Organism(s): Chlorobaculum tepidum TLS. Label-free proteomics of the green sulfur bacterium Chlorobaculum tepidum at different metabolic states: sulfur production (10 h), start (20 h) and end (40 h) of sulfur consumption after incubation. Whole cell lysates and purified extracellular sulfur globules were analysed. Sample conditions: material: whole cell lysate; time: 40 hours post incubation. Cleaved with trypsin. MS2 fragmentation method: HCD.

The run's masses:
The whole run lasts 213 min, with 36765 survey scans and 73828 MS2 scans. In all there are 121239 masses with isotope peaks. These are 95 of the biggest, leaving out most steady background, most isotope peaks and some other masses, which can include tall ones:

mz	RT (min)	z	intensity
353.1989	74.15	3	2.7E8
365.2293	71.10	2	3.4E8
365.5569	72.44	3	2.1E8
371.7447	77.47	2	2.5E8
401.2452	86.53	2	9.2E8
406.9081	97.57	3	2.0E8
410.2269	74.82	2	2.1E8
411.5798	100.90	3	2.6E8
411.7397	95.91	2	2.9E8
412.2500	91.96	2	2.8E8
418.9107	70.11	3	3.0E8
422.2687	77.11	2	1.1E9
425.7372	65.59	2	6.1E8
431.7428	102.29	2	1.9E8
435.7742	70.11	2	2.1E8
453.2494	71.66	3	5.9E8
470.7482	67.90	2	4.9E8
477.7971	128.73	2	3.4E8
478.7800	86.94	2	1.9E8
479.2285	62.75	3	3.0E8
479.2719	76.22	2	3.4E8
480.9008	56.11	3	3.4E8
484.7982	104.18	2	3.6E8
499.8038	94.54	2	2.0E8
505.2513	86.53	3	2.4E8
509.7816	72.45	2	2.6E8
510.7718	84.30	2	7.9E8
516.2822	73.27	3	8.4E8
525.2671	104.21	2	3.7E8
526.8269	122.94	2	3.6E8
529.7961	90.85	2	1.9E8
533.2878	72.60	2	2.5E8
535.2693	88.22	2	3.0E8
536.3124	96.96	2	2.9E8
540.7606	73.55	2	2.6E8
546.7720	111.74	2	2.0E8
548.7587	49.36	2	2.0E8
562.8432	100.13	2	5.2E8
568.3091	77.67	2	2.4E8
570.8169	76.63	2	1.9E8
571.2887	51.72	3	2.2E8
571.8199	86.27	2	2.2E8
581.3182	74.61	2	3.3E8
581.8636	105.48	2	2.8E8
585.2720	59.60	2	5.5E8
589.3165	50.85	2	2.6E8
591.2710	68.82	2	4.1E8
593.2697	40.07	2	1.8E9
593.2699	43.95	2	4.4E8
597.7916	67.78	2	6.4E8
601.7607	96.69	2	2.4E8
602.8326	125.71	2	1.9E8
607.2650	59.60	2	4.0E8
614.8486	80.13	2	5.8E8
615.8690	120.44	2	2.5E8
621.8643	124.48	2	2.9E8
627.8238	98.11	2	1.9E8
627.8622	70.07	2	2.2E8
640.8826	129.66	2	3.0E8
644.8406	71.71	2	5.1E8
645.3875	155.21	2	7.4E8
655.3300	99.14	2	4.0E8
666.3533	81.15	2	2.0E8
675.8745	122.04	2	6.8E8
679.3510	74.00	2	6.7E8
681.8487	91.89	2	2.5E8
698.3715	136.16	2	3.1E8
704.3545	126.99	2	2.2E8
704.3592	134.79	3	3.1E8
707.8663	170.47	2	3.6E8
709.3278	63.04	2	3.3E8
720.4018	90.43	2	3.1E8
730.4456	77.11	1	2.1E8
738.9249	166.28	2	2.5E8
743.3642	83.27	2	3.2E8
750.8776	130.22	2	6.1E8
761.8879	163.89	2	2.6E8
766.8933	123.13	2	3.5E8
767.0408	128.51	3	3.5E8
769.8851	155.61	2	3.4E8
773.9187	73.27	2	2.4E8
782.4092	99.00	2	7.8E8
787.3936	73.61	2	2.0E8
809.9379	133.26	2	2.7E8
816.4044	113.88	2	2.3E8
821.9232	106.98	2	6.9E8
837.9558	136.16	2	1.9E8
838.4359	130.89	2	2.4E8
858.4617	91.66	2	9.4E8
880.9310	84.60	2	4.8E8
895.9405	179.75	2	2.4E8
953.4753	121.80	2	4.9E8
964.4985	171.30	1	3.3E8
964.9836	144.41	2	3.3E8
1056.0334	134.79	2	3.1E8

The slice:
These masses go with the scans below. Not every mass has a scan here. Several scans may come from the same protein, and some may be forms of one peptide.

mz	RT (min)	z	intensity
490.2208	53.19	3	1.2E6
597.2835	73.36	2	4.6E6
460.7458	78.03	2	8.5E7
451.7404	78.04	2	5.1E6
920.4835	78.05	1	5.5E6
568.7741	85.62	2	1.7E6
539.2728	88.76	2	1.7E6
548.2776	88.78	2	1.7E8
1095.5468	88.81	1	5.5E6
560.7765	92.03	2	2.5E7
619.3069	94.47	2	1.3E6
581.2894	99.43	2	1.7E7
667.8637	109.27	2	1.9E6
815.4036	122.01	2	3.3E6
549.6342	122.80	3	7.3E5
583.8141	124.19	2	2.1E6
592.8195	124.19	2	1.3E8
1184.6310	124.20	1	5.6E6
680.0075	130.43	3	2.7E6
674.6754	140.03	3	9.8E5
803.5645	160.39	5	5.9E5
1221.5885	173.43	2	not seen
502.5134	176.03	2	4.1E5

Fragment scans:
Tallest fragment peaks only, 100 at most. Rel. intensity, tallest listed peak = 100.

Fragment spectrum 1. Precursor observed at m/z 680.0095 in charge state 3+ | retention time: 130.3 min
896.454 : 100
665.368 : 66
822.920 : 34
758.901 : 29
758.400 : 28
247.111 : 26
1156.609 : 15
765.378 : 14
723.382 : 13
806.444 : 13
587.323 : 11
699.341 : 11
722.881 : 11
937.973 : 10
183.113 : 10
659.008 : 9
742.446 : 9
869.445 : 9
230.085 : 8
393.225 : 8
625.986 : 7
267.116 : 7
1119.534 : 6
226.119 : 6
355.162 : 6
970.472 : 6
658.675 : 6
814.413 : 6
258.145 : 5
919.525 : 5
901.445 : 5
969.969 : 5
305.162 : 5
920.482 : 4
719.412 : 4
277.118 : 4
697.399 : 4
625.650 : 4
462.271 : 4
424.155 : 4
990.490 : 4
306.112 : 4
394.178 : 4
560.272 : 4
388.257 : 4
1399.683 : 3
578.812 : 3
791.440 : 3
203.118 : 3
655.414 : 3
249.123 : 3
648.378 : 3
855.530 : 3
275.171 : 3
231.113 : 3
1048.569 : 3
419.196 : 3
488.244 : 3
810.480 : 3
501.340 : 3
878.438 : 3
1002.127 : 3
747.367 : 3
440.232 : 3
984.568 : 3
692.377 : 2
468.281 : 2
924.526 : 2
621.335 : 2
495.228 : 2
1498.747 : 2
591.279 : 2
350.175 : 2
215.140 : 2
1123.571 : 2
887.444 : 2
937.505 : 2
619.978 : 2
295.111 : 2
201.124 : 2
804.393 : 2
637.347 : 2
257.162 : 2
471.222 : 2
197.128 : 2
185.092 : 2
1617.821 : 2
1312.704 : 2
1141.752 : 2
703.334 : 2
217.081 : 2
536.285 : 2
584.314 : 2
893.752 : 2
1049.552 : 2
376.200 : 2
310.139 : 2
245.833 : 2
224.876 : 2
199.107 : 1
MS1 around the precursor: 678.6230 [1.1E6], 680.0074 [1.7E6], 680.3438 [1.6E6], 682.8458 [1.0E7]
Putative peptide: VM(ox)FEADGVPREVAVEAFR
Probability correct: 99%
Fragment matches: b2-CH4SO 183.113; int(VP) 197.128; b2 247.111; int(FE-CO) 249.123; int(M(ox)F-CO) 267.116; int(FE) 277.118; int(M(ox)F) 295.111; y2-NH3 305.162; y3-NH3 376.200; y3 393.225; b3 394.178; int(M(ox)FE) 424.155; y10-NH3 2+ 578.812; y10 2+ 587.323; y5 621.335; parent-CH4SO 3+ 658.675; parent-CH4SO 3+ isotope 659.008; y12 2+ 665.368; y6 692.377; y13 2+ 722.881; y13 2+ isotope 723.382; y14 2+ 758.400; y14 2+ isotope 758.901; y7 791.440; y15-NH3 2+ 814.413; y15 2+ 822.920; y16-H2O 2+ 887.444; y16 2+ 896.454; y8 920.482; y17-CH4SO 2+ 937.973; y17 2+ 969.969; y17 2+ isotope 970.472; y10-NH3 1156.609; y12-NH3 1312.704; b14-H2O 1498.747
Likely co-fragmented peptide: IGDKTYSPQEISAM(ox)ILQK (3+), giving y2 275.171; y3 388.257; y4 501.340; y5 648.378; y6 719.412; b7 765.378; y7 806.444; y8 919.525; b9 990.490; y9 1048.569; b10 1119.534

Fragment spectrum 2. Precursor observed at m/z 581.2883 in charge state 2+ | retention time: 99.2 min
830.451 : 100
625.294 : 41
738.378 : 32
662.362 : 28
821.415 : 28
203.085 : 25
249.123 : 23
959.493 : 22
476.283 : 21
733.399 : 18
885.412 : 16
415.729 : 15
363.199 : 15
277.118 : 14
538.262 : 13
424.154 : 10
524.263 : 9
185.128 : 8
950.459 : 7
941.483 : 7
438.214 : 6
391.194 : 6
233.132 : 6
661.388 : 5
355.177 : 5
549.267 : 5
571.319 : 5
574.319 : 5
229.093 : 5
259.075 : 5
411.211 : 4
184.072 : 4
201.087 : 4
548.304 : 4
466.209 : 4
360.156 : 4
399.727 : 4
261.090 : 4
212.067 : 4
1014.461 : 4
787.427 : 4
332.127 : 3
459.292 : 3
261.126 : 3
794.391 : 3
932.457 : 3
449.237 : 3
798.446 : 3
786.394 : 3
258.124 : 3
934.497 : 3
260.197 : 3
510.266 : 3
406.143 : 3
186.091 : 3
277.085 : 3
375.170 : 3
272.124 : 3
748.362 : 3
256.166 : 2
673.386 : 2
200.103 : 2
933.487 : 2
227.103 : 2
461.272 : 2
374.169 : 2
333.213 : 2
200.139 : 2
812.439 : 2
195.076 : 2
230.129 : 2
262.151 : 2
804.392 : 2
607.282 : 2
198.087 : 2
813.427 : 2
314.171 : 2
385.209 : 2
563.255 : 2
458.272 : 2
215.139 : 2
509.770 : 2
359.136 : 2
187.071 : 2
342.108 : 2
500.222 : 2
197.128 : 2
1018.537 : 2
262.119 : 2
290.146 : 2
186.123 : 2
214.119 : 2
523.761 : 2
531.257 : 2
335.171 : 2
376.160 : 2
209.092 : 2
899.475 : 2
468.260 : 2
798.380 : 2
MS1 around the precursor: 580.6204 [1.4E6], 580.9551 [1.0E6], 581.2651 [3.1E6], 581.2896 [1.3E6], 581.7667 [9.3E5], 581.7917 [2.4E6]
Putative peptide: AMEPAWITSR
Probability correct: 99%
Fragment matches: b2 203.085; y2 262.151; b3 332.127; int(PAW) 355.177; y3 363.199; y7 2+ 415.729; y4-H2O 458.272; int(PAWI) 468.260; y4 476.283; b5 500.222; y5 662.362; y6 733.399; y7-H2O 812.439; y7-NH3 813.427; y7 830.451; y8-H2O 941.483; y8 959.493
Likely co-fragmented peptide: FEM(ox)LSFTDR (2+), giving b2 277.118; y2 290.146; y3 391.194; b3 424.154; y4 538.262; y5 625.294; y6 738.378; y7 885.412; y8 1014.461

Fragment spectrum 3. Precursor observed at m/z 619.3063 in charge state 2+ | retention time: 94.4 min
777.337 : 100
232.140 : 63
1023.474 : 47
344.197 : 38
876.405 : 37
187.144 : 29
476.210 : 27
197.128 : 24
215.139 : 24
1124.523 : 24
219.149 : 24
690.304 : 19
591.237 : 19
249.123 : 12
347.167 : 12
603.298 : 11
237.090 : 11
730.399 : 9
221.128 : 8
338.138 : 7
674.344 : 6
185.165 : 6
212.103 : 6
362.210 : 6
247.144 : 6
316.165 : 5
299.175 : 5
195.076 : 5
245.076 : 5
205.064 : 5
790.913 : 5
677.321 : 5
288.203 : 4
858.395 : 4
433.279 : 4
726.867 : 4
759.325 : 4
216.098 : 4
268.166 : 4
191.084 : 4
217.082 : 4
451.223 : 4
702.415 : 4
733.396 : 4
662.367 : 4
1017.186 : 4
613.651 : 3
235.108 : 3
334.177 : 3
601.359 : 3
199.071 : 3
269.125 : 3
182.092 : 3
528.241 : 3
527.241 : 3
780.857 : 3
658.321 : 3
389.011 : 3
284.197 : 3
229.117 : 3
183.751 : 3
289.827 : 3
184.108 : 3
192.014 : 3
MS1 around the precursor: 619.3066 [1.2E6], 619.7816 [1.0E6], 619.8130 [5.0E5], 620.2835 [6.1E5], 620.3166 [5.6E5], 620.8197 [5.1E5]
Putative peptide: unidentified

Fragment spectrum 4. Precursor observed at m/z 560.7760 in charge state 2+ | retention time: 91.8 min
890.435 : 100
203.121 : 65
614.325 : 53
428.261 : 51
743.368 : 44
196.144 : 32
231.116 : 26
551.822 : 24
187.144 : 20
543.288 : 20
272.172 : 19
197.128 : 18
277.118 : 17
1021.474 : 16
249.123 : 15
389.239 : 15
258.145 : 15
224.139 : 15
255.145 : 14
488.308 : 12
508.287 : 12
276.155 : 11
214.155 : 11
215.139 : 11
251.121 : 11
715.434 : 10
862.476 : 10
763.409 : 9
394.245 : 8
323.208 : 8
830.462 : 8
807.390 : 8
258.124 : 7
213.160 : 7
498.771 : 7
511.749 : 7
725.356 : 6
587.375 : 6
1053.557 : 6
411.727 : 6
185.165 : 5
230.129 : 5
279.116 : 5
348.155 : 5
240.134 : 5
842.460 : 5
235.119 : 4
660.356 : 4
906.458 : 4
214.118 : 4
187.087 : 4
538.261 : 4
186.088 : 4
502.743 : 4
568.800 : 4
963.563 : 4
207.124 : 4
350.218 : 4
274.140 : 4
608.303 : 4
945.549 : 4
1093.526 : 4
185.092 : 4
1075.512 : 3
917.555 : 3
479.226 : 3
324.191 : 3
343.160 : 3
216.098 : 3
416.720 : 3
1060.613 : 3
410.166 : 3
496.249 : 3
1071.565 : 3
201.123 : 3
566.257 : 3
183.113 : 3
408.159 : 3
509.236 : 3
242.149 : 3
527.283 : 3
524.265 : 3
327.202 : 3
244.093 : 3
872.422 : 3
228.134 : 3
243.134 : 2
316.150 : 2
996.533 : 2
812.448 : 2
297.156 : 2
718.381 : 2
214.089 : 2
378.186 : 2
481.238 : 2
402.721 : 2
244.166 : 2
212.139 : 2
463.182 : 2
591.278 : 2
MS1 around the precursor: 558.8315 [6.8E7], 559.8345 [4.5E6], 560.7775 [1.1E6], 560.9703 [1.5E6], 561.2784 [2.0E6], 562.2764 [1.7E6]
Putative peptide: VMFEADGVPR
Probability correct: 99%
Fragment matches: int(VP) 197.128; a2 203.121; b2 231.116; int(ADG) 244.093; int(FE-CO) 249.123; int(MF-CO) 251.121; y2-NH3 255.145; y2 272.172; int(FE) 277.118; int(MF) 279.116; int(ADGV) 343.160; int(FEA) 348.155; b3 378.186; int(MFE) 408.159; y4 428.261; int(FEAD) 463.182; y5 543.288; y6 614.325; y7-H2O 725.356; y7 743.368; y8-H2O 872.422; y8 890.435; y9 1021.474

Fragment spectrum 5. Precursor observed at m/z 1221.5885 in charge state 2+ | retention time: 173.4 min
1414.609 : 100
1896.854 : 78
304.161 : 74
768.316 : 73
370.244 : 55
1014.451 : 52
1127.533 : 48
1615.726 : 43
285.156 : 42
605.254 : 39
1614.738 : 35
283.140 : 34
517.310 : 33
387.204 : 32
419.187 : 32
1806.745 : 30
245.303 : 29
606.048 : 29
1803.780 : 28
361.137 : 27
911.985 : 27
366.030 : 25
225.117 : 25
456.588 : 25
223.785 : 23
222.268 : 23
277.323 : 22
Putative peptide: unassigned
Several fragments fit a peptide of similar m/z: GVAGIFPANSIGDDIFVYADDER (2+), giving b4 285.156; y2 304.161; y3 419.187; y5 605.254; y6 768.316; y8 1014.451; y9 1127.533; y12 1414.609; y14 1614.738; y17 1896.854

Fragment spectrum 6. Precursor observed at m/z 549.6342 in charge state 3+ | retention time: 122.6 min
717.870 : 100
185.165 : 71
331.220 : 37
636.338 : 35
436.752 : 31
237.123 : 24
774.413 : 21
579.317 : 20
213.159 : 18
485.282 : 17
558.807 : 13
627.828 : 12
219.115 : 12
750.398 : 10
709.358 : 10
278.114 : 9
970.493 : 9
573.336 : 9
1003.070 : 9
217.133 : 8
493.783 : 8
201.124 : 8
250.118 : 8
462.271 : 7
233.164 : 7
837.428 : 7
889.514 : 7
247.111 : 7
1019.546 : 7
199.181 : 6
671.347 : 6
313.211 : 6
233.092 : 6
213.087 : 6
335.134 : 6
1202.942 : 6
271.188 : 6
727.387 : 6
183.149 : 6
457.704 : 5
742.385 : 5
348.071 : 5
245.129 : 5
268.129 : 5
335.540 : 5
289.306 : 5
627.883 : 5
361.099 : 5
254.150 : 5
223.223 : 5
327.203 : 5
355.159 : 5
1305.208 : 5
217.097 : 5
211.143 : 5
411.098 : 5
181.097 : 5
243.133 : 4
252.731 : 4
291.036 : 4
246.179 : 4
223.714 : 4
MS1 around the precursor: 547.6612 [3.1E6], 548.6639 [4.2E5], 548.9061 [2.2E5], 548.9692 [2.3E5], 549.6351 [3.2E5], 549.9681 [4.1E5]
Putative peptide: VIYNGLDIAELDRR
Probability correct: 90%
Fragment matches: a2 185.165; b2 213.159; int(EL) 243.133; int(YN-CO) 250.118; int(YN) 278.114; y2-H2O 313.211; y2 331.220; int(YNG) 335.134; y7 2+ 436.752; y10 2+ 579.317; y11-NH3 2+ 627.828; y11 2+ 636.338; y5-NH3 671.347; y12-NH3 2+ 709.358; y12 2+ 717.870; y6-NH3 742.385; y13 2+ 774.413; y8-NH3 970.493

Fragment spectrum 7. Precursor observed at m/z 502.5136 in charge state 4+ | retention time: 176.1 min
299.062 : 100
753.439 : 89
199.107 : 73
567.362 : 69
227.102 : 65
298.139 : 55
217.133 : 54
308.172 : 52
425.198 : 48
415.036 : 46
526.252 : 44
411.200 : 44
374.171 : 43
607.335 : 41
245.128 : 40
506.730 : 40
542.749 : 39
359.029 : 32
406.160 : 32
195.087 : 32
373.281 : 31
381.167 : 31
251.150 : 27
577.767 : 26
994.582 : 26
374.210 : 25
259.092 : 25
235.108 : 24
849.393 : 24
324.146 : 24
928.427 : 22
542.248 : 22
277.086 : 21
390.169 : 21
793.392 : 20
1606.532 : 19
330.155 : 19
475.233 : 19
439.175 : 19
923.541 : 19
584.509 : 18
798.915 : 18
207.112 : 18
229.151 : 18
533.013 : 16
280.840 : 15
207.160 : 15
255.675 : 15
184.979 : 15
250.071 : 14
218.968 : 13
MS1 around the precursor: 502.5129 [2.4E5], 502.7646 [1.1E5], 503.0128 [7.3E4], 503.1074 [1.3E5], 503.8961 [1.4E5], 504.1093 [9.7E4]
Putative peptide: unassigned

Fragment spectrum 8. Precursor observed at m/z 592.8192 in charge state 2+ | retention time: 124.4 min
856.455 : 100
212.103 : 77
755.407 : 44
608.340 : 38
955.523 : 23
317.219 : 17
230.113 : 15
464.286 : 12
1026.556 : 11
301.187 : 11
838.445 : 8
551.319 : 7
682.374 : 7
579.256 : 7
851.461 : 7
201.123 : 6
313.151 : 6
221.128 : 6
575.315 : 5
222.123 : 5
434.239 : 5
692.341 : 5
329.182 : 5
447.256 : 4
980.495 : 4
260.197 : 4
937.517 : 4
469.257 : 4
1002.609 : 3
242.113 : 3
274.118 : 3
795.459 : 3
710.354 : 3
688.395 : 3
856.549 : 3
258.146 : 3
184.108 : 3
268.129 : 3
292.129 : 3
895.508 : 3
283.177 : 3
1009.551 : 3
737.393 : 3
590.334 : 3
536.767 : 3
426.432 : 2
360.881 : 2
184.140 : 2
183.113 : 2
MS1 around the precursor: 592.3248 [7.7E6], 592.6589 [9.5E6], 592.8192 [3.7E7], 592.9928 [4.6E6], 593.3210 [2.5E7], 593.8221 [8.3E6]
Putative peptide: GTAVTFGSFGLK
Probability correct: 99%
Fragment matches: int(VT-H2O) 183.113; int(VT) 201.123; b3-H2O 212.103; b3 230.113; y2 260.197; int(FGS-H2O) 274.118; int(FGS) 292.129; a4 301.187; y3 317.219; b4 329.182; y4-NH3 447.256; y4 464.286; y9-H2O 2+ 469.257; y5 551.319; y6-H2O 590.334; y6 608.340; y7-H2O 737.393; y7 755.407; y8-H2O 838.445; y8 856.455; y9-H2O 937.517; y9 955.523; y10 1026.556

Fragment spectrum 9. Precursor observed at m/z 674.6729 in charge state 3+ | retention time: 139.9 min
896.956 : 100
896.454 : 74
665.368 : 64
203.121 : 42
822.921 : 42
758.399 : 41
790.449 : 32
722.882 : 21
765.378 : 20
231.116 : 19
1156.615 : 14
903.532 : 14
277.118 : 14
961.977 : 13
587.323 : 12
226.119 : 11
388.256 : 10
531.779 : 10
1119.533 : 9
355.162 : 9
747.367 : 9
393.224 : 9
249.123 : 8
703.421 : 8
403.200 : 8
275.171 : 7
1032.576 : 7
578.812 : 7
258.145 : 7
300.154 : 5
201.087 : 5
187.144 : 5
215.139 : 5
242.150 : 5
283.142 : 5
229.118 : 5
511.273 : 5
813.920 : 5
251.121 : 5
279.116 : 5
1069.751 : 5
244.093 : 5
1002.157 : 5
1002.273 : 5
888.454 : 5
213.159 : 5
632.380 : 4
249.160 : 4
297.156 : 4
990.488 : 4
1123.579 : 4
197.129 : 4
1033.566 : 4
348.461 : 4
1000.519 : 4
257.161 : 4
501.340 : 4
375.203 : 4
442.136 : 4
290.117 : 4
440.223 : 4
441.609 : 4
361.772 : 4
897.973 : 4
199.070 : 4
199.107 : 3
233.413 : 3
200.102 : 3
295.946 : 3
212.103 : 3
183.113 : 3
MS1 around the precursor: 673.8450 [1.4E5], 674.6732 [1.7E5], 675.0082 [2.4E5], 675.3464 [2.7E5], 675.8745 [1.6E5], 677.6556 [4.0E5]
Relative to scan 1, the neutral mass is about 16.01 Da lighter. The peaks in common include scan 1's y3, y10 2+, y12 2+, y13 2+, y14 2+, y15 2+ and y16 2+. Moved by the same mass, divided by the ion's charge: scan 1's y17 2+ to 961.977.
Putative peptide: VMFEADGVPREVAVEAFR
Probability correct: 90%
Fragment matches: int(VP) 197.129; int(EA) 201.087; a2 203.121; int(EV) 229.118; b2 231.116; int(ADG) 244.093; int(FE-CO) 249.123; int(MF-CO) 251.121; int(FE) 277.118; int(MF) 279.116; int(EVA) 300.154; y3 393.224; y10-NH3 2+ 578.812; y10 2+ 587.323; y12 2+ 665.368; y13 2+ 722.882; y14 2+ 758.399; y15-H2O 2+ 813.920; y15 2+ 822.921; y16 2+ 896.454; y16 2+ isotope 896.956; y17 2+ 961.977; y10-NH3 1156.615

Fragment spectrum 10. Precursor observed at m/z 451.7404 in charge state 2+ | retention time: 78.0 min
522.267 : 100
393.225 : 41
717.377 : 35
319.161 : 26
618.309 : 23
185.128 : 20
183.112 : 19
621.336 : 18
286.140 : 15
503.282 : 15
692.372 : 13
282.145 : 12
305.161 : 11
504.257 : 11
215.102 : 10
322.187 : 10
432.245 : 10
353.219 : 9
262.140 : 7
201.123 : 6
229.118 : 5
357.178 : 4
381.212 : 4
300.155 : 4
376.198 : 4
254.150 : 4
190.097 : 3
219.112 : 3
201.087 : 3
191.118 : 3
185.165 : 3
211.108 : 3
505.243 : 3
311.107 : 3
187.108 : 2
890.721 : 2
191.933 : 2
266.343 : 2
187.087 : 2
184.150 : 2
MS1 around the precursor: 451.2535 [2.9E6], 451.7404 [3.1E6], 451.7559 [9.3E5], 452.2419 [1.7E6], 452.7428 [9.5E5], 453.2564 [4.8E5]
Relative to scan 1, the neutral mass is about 1135.54 Da lighter. Recurring here: scan 1's y3, y5 and y6.
Putative peptide: (pyro)-EVAVEAFR
Probability correct: 75%
Fragment matches: a2 183.112; int(AF-CO) 191.118; int(EA) 201.087; int(VE-CO) 201.123; b2 211.108; int(AF) 219.112; int(VE) 229.118; a3 254.150; b3 282.145; int(AVE) 300.155; y2-NH3 305.161; y2 322.187; a4 353.219; y3-NH3 376.198; b4 381.212; y3 393.225; y4-H2O 504.257; y4-NH3 505.243; y4 522.267; y5 621.336; y6 692.372

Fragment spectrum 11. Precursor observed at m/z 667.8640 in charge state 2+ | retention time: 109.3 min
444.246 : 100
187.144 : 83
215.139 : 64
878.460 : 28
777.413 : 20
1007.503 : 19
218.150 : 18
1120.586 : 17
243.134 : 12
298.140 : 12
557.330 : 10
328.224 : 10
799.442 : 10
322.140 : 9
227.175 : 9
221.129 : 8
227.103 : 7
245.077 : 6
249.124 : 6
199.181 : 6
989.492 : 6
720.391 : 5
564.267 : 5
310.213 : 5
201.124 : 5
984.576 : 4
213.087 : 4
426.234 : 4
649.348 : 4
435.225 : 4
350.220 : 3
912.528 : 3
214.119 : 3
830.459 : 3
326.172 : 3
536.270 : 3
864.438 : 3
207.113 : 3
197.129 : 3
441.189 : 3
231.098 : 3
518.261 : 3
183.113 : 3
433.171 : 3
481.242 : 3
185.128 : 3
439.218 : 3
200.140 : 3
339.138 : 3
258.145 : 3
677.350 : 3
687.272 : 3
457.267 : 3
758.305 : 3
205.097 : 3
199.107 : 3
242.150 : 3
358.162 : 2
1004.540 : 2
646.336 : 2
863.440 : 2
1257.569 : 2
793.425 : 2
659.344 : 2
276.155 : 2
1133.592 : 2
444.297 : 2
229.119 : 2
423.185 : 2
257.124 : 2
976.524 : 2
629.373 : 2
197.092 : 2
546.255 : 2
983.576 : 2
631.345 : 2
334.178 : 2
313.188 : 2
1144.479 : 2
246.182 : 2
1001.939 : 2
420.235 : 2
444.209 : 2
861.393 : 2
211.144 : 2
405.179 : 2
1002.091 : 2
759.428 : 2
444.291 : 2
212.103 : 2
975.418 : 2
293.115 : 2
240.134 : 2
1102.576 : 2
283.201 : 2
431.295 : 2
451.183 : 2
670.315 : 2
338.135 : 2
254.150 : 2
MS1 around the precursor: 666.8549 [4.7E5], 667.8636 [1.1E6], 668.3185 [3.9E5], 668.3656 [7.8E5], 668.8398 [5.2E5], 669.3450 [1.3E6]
Putative peptide: TLLETGYIPEAK
Probability correct: 99%
Fragment matches: a2 187.144; b2-H2O 197.129; int(PE-CO) 199.107; int(LL-CO) 199.181; y2-H2O 200.140; y2-NH3 201.124; int(IP) 211.144; int(ET-H2O) 213.087; b2 215.139; y2 218.150; int(PE) 227.103; int(LL) 227.175; int(ET) 231.098; int(LE) 243.134; int(PEA) 298.140; b3-H2O 310.213; int(TGY) 322.140; b3 328.224; int(GYI) 334.178; y4-H2O 426.234; int(TGYI) 435.225; y4 444.246; int(ETGY) 451.183; b4 457.267; y5 557.330; y6 720.391; y7 777.413; y8 878.460; y9-H2O 989.492; y9 1007.503; y10-H2O 1102.576; y10 1120.586

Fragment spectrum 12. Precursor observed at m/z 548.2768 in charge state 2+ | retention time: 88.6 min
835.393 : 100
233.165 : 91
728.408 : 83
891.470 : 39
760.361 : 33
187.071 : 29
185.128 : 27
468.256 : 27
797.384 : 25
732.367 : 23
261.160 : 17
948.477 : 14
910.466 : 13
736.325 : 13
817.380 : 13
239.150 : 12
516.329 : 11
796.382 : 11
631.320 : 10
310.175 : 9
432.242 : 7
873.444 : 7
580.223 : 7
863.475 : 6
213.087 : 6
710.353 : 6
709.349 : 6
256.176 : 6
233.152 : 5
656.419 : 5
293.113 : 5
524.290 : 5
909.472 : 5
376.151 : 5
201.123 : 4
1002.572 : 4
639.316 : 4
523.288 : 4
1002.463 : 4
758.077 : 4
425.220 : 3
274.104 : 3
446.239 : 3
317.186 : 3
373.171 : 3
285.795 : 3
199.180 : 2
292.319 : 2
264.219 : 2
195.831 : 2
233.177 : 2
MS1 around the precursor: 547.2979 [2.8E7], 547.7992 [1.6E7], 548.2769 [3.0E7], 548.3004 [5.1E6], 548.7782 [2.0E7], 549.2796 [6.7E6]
Putative peptide: FIVRPDYEG
Probability correct: 99%
Fragment matches: y2-H2O 187.071; int(PD) 213.087; a2 233.165; int(VR) 256.176; b2 261.160; int(YE) 293.113; int(PDY) 376.151; b7 2+ 446.239; int(VRPD) 468.256; b4 516.329; y5 580.223; b6 728.408; y6 736.325; y7-H2O 817.380; y7 835.393; a7 863.475; b7 891.470; y8 948.477
Likely co-fragmented peptide: ALLSADVNYK (2+), giving b2 185.128; y2 310.175; y4 523.288; y6 709.349; y7 796.382; y8 909.472

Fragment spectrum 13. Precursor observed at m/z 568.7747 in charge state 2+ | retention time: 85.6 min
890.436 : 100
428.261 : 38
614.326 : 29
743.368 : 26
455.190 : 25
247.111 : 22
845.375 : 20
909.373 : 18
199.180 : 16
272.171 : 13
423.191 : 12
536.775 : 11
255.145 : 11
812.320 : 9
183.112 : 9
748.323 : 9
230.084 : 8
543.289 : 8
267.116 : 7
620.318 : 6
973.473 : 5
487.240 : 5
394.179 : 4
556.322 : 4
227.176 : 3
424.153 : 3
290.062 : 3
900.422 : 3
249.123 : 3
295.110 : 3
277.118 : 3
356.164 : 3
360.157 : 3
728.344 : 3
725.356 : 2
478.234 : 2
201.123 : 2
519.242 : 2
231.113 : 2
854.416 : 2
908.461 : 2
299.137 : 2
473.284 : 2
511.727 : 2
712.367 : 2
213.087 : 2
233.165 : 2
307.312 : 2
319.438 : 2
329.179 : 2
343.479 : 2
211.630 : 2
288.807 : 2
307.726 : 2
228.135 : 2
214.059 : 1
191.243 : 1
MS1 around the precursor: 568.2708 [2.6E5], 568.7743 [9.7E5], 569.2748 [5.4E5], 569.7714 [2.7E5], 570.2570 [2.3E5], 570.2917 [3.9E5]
Against scan 4, the neutral mass is about 16.00 Da heavier. Recurring here: that scan's y2, y4, y5, y6, y7 and y8. Shifted by that mass: scan 4's b2 to 247.111, b3 to 394.179.
Putative peptide: VM(ox)FEADGVPR
Probability correct: 99%
Fragment matches: b2-CH4SO 183.112; b2 247.111; int(FE-CO) 249.123; y2-NH3 255.145; int(M(ox)F-CO) 267.116; y2 272.171; int(FE) 277.118; int(M(ox)F) 295.110; b3 394.179; int(M(ox)FE) 424.153; y4 428.261; y9-CH4SO 2+ 487.240; y9 2+ 519.242; parent-CH4SO 2+ 536.775; y5 543.289; y6 614.326; y7-H2O 725.356; y7 743.368; y8 890.436; y9-CH4SO 973.473

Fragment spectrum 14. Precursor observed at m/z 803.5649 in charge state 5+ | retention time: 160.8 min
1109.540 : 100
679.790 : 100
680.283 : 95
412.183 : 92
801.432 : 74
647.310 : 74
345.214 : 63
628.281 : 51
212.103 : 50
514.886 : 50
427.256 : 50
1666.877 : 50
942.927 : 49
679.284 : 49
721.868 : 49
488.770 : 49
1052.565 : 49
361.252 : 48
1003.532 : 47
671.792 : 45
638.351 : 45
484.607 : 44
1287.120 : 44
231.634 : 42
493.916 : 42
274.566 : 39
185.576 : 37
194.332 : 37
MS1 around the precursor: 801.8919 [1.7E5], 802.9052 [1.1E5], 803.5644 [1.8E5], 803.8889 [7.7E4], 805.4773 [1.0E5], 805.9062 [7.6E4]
Putative peptide: no reliable match

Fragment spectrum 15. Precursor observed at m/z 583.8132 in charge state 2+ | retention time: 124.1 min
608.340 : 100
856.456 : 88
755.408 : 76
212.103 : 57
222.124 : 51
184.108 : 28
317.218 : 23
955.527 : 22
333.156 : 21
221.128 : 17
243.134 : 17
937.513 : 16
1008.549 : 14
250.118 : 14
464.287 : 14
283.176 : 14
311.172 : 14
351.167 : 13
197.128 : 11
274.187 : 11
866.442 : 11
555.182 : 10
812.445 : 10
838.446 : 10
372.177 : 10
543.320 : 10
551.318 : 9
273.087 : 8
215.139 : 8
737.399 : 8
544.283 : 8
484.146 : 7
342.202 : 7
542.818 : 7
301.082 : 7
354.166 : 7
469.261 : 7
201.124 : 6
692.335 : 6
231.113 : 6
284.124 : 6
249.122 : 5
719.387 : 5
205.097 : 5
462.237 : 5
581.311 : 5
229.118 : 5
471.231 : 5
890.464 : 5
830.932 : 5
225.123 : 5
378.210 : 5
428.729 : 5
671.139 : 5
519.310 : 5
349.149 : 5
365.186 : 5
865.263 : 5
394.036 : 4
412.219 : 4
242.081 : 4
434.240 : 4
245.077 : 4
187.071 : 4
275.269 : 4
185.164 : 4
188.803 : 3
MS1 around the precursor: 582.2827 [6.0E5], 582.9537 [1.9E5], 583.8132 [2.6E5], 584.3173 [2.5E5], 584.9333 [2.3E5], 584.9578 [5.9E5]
Against scan 8, this peptide measures about 18.01 Da lighter. Recurring here: scan 8's y3, y4, y5, y6, y7, y8 and y9. Shifted by that mass: scan 8's b3 to 212.103, b4 to 311.172.
Putative peptide: GT(-h2o)AVTFGSFGLK
Probability correct: 50%
Fragment matches: a3 184.108; int(VT) 201.124; int(FG) 205.097; b3 212.103; int(TF-CO) 221.128; int(TF-H2O) 231.113; int(TF) 249.122; a4 283.176; b4 311.172; y3 317.218; int(GSFG) 349.149; y7 2+ 378.210; b5 412.219; y8 2+ 428.729; y4 464.287; y9-H2O 2+ 469.261; y5 551.318; y6 608.340; y7-H2O 737.399; y7 755.408; y8-H2O 838.446; y8 856.456; y9-H2O 937.513; y9 955.527; y10-H2O 1008.549

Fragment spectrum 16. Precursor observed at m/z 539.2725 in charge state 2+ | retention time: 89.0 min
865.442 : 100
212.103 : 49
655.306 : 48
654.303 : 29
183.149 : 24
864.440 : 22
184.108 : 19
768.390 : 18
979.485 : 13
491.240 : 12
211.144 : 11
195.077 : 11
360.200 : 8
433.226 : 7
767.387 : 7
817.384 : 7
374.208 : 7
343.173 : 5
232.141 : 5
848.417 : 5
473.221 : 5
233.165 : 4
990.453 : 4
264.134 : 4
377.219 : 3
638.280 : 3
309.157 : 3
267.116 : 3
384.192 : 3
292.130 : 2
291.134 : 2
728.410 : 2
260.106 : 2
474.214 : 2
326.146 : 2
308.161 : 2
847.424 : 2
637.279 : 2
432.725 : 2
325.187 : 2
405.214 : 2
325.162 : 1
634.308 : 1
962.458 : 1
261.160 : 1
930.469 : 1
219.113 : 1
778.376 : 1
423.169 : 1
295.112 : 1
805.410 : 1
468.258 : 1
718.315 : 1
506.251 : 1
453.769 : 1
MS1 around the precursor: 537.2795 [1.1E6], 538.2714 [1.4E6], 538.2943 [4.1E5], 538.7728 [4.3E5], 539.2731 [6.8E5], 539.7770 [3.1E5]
Putative peptide: FIVRPDYE(-h2o)G
Probability correct: 35%
Fragment matches: a2 233.165; b2 261.160; y6 718.315; b6 728.410; y7 817.384; y8 930.469

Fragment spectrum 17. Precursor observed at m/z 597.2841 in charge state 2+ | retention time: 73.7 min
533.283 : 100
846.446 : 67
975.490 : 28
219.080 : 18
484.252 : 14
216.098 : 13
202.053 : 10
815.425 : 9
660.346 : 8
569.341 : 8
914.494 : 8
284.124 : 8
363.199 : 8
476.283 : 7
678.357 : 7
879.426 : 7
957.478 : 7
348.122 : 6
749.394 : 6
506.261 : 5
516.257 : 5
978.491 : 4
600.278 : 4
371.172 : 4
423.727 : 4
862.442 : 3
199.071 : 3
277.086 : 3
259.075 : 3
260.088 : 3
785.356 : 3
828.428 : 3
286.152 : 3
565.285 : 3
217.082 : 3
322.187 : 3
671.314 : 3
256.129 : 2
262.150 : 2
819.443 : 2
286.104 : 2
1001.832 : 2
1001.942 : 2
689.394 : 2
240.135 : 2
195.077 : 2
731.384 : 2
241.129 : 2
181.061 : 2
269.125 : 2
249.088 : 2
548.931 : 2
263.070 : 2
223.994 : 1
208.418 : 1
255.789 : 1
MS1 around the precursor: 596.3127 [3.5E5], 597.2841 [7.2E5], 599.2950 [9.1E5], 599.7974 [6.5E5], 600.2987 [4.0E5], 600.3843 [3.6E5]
Against scan 2, this peptide measures about 31.99 Da heavier. Recurring here: scan 2's y2, y3 and y4.
Putative peptide: AM(ox)EPAW(ox)ITSR
Probability correct: 90%
Fragment matches: b2 219.080; y2 262.150; b3-CH4SO 284.124; b3 348.122; y3 363.199; int(PAW(ox)) 371.172; y7 2+ 423.727; y4 476.283; int(PAW(ox)I) 484.252; parent-CH4SO 2+ 565.285; y5-H2O 660.346; y5 678.357; y6-H2O 731.384; y6 749.394; y7-H2O 828.428; y7 846.446; y8-H2O 957.478; y8 975.490

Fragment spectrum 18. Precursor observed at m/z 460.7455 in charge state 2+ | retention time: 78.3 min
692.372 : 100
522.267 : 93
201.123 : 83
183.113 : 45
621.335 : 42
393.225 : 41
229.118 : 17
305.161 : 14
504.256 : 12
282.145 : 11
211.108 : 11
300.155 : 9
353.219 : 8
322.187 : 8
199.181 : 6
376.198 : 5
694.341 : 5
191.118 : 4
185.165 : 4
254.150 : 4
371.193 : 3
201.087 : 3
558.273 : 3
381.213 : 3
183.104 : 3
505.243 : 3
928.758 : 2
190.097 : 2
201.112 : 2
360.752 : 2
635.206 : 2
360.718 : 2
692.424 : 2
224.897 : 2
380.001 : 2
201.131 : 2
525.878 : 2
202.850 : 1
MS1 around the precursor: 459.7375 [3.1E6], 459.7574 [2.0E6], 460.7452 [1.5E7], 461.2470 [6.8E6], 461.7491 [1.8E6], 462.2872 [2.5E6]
Compared with scan 1, the neutral mass is about 1117.53 Da lighter. Recurring here: scan 1's y3, y5 and y6.
Putative peptide: EVAVEAFR
Probability correct: 99%
Fragment matches: int(EA) 201.087; a2 201.123; b2-H2O 211.108; b2 229.118; b3-H2O 282.145; b3 300.155; y2-NH3 305.161; y2 322.187; int(AVEA) 371.193; y3-NH3 376.198; b4-H2O 381.213; y3 393.225; y4-H2O 504.256; y4-NH3 505.243; y4 522.267; y5 621.335; y6 692.372

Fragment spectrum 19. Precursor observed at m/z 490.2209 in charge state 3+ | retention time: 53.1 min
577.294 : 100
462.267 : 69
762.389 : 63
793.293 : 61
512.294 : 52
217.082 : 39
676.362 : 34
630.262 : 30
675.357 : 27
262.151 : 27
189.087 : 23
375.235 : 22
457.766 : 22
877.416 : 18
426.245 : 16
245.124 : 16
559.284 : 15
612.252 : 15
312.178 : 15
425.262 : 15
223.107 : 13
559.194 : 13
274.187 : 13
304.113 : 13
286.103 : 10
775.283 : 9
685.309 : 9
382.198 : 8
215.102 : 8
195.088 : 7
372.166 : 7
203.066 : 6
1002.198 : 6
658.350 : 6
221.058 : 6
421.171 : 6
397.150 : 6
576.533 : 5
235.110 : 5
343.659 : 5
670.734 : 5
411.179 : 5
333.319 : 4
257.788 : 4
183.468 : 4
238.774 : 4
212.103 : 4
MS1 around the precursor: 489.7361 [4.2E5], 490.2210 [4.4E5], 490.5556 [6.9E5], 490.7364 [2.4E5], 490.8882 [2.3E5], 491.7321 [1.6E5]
Putative peptide: none found

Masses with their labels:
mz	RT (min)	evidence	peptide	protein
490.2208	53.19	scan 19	unassigned	-
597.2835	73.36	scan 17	AM(ox)EPAW(ox)ITSR	rplP
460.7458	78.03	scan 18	EVAVEAFR	rplP
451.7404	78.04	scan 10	(pyro)-EVAVEAFR (uncertain)	rplP, if the peptide is right
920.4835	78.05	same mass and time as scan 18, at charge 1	EVAVEAFR	rplP
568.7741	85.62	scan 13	VM(ox)FEADGVPR	rplP
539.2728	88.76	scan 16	FIVRPDYE(-h2o)G (only a guess)	rplP, if the peptide is right
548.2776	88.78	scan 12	FIVRPDYEG	rplP
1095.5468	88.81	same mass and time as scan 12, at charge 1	FIVRPDYEG	rplP
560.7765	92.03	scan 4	VMFEADGVPR	rplP
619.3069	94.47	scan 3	unassigned	-
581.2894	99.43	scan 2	AMEPAWITSR	rplP
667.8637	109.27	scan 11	TLLETGYIPEAK	Glycosyl transferase (Q8KFU5)
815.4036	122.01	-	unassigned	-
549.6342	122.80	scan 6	VIYNGLDIAELDRR	Glycosyl transferase (Q8KFU5)
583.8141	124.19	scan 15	GT(-h2o)AVTFGSFGLK (uncertain)	rplP, if the peptide is right
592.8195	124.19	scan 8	GTAVTFGSFGLK	rplP
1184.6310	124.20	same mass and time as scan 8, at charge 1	GTAVTFGSFGLK	rplP
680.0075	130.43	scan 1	VM(ox)FEADGVPREVAVEAFR	rplP
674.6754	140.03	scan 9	VMFEADGVPREVAVEAFR	rplP
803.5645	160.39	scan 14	unassigned	-
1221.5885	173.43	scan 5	unassigned	-
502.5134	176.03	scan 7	unassigned	-

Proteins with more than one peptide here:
- Scans 1, 2, 4, 8, 9, 12, 13, 17 and 18: 6 peptides of Large ribosomal subunit protein uL16 (rplP, Q8KAH9). These scans cover residues 24-45, 102-119 and 131-139 of its 139 residues. Scans 10, 15 and 16 may belong here too.
- Scans 6 and 11: 2 peptides of Glycosyl transferase (CT0226, Q8KFU5). These scans cover residues 116-127 and 130-143 of its 335 residues.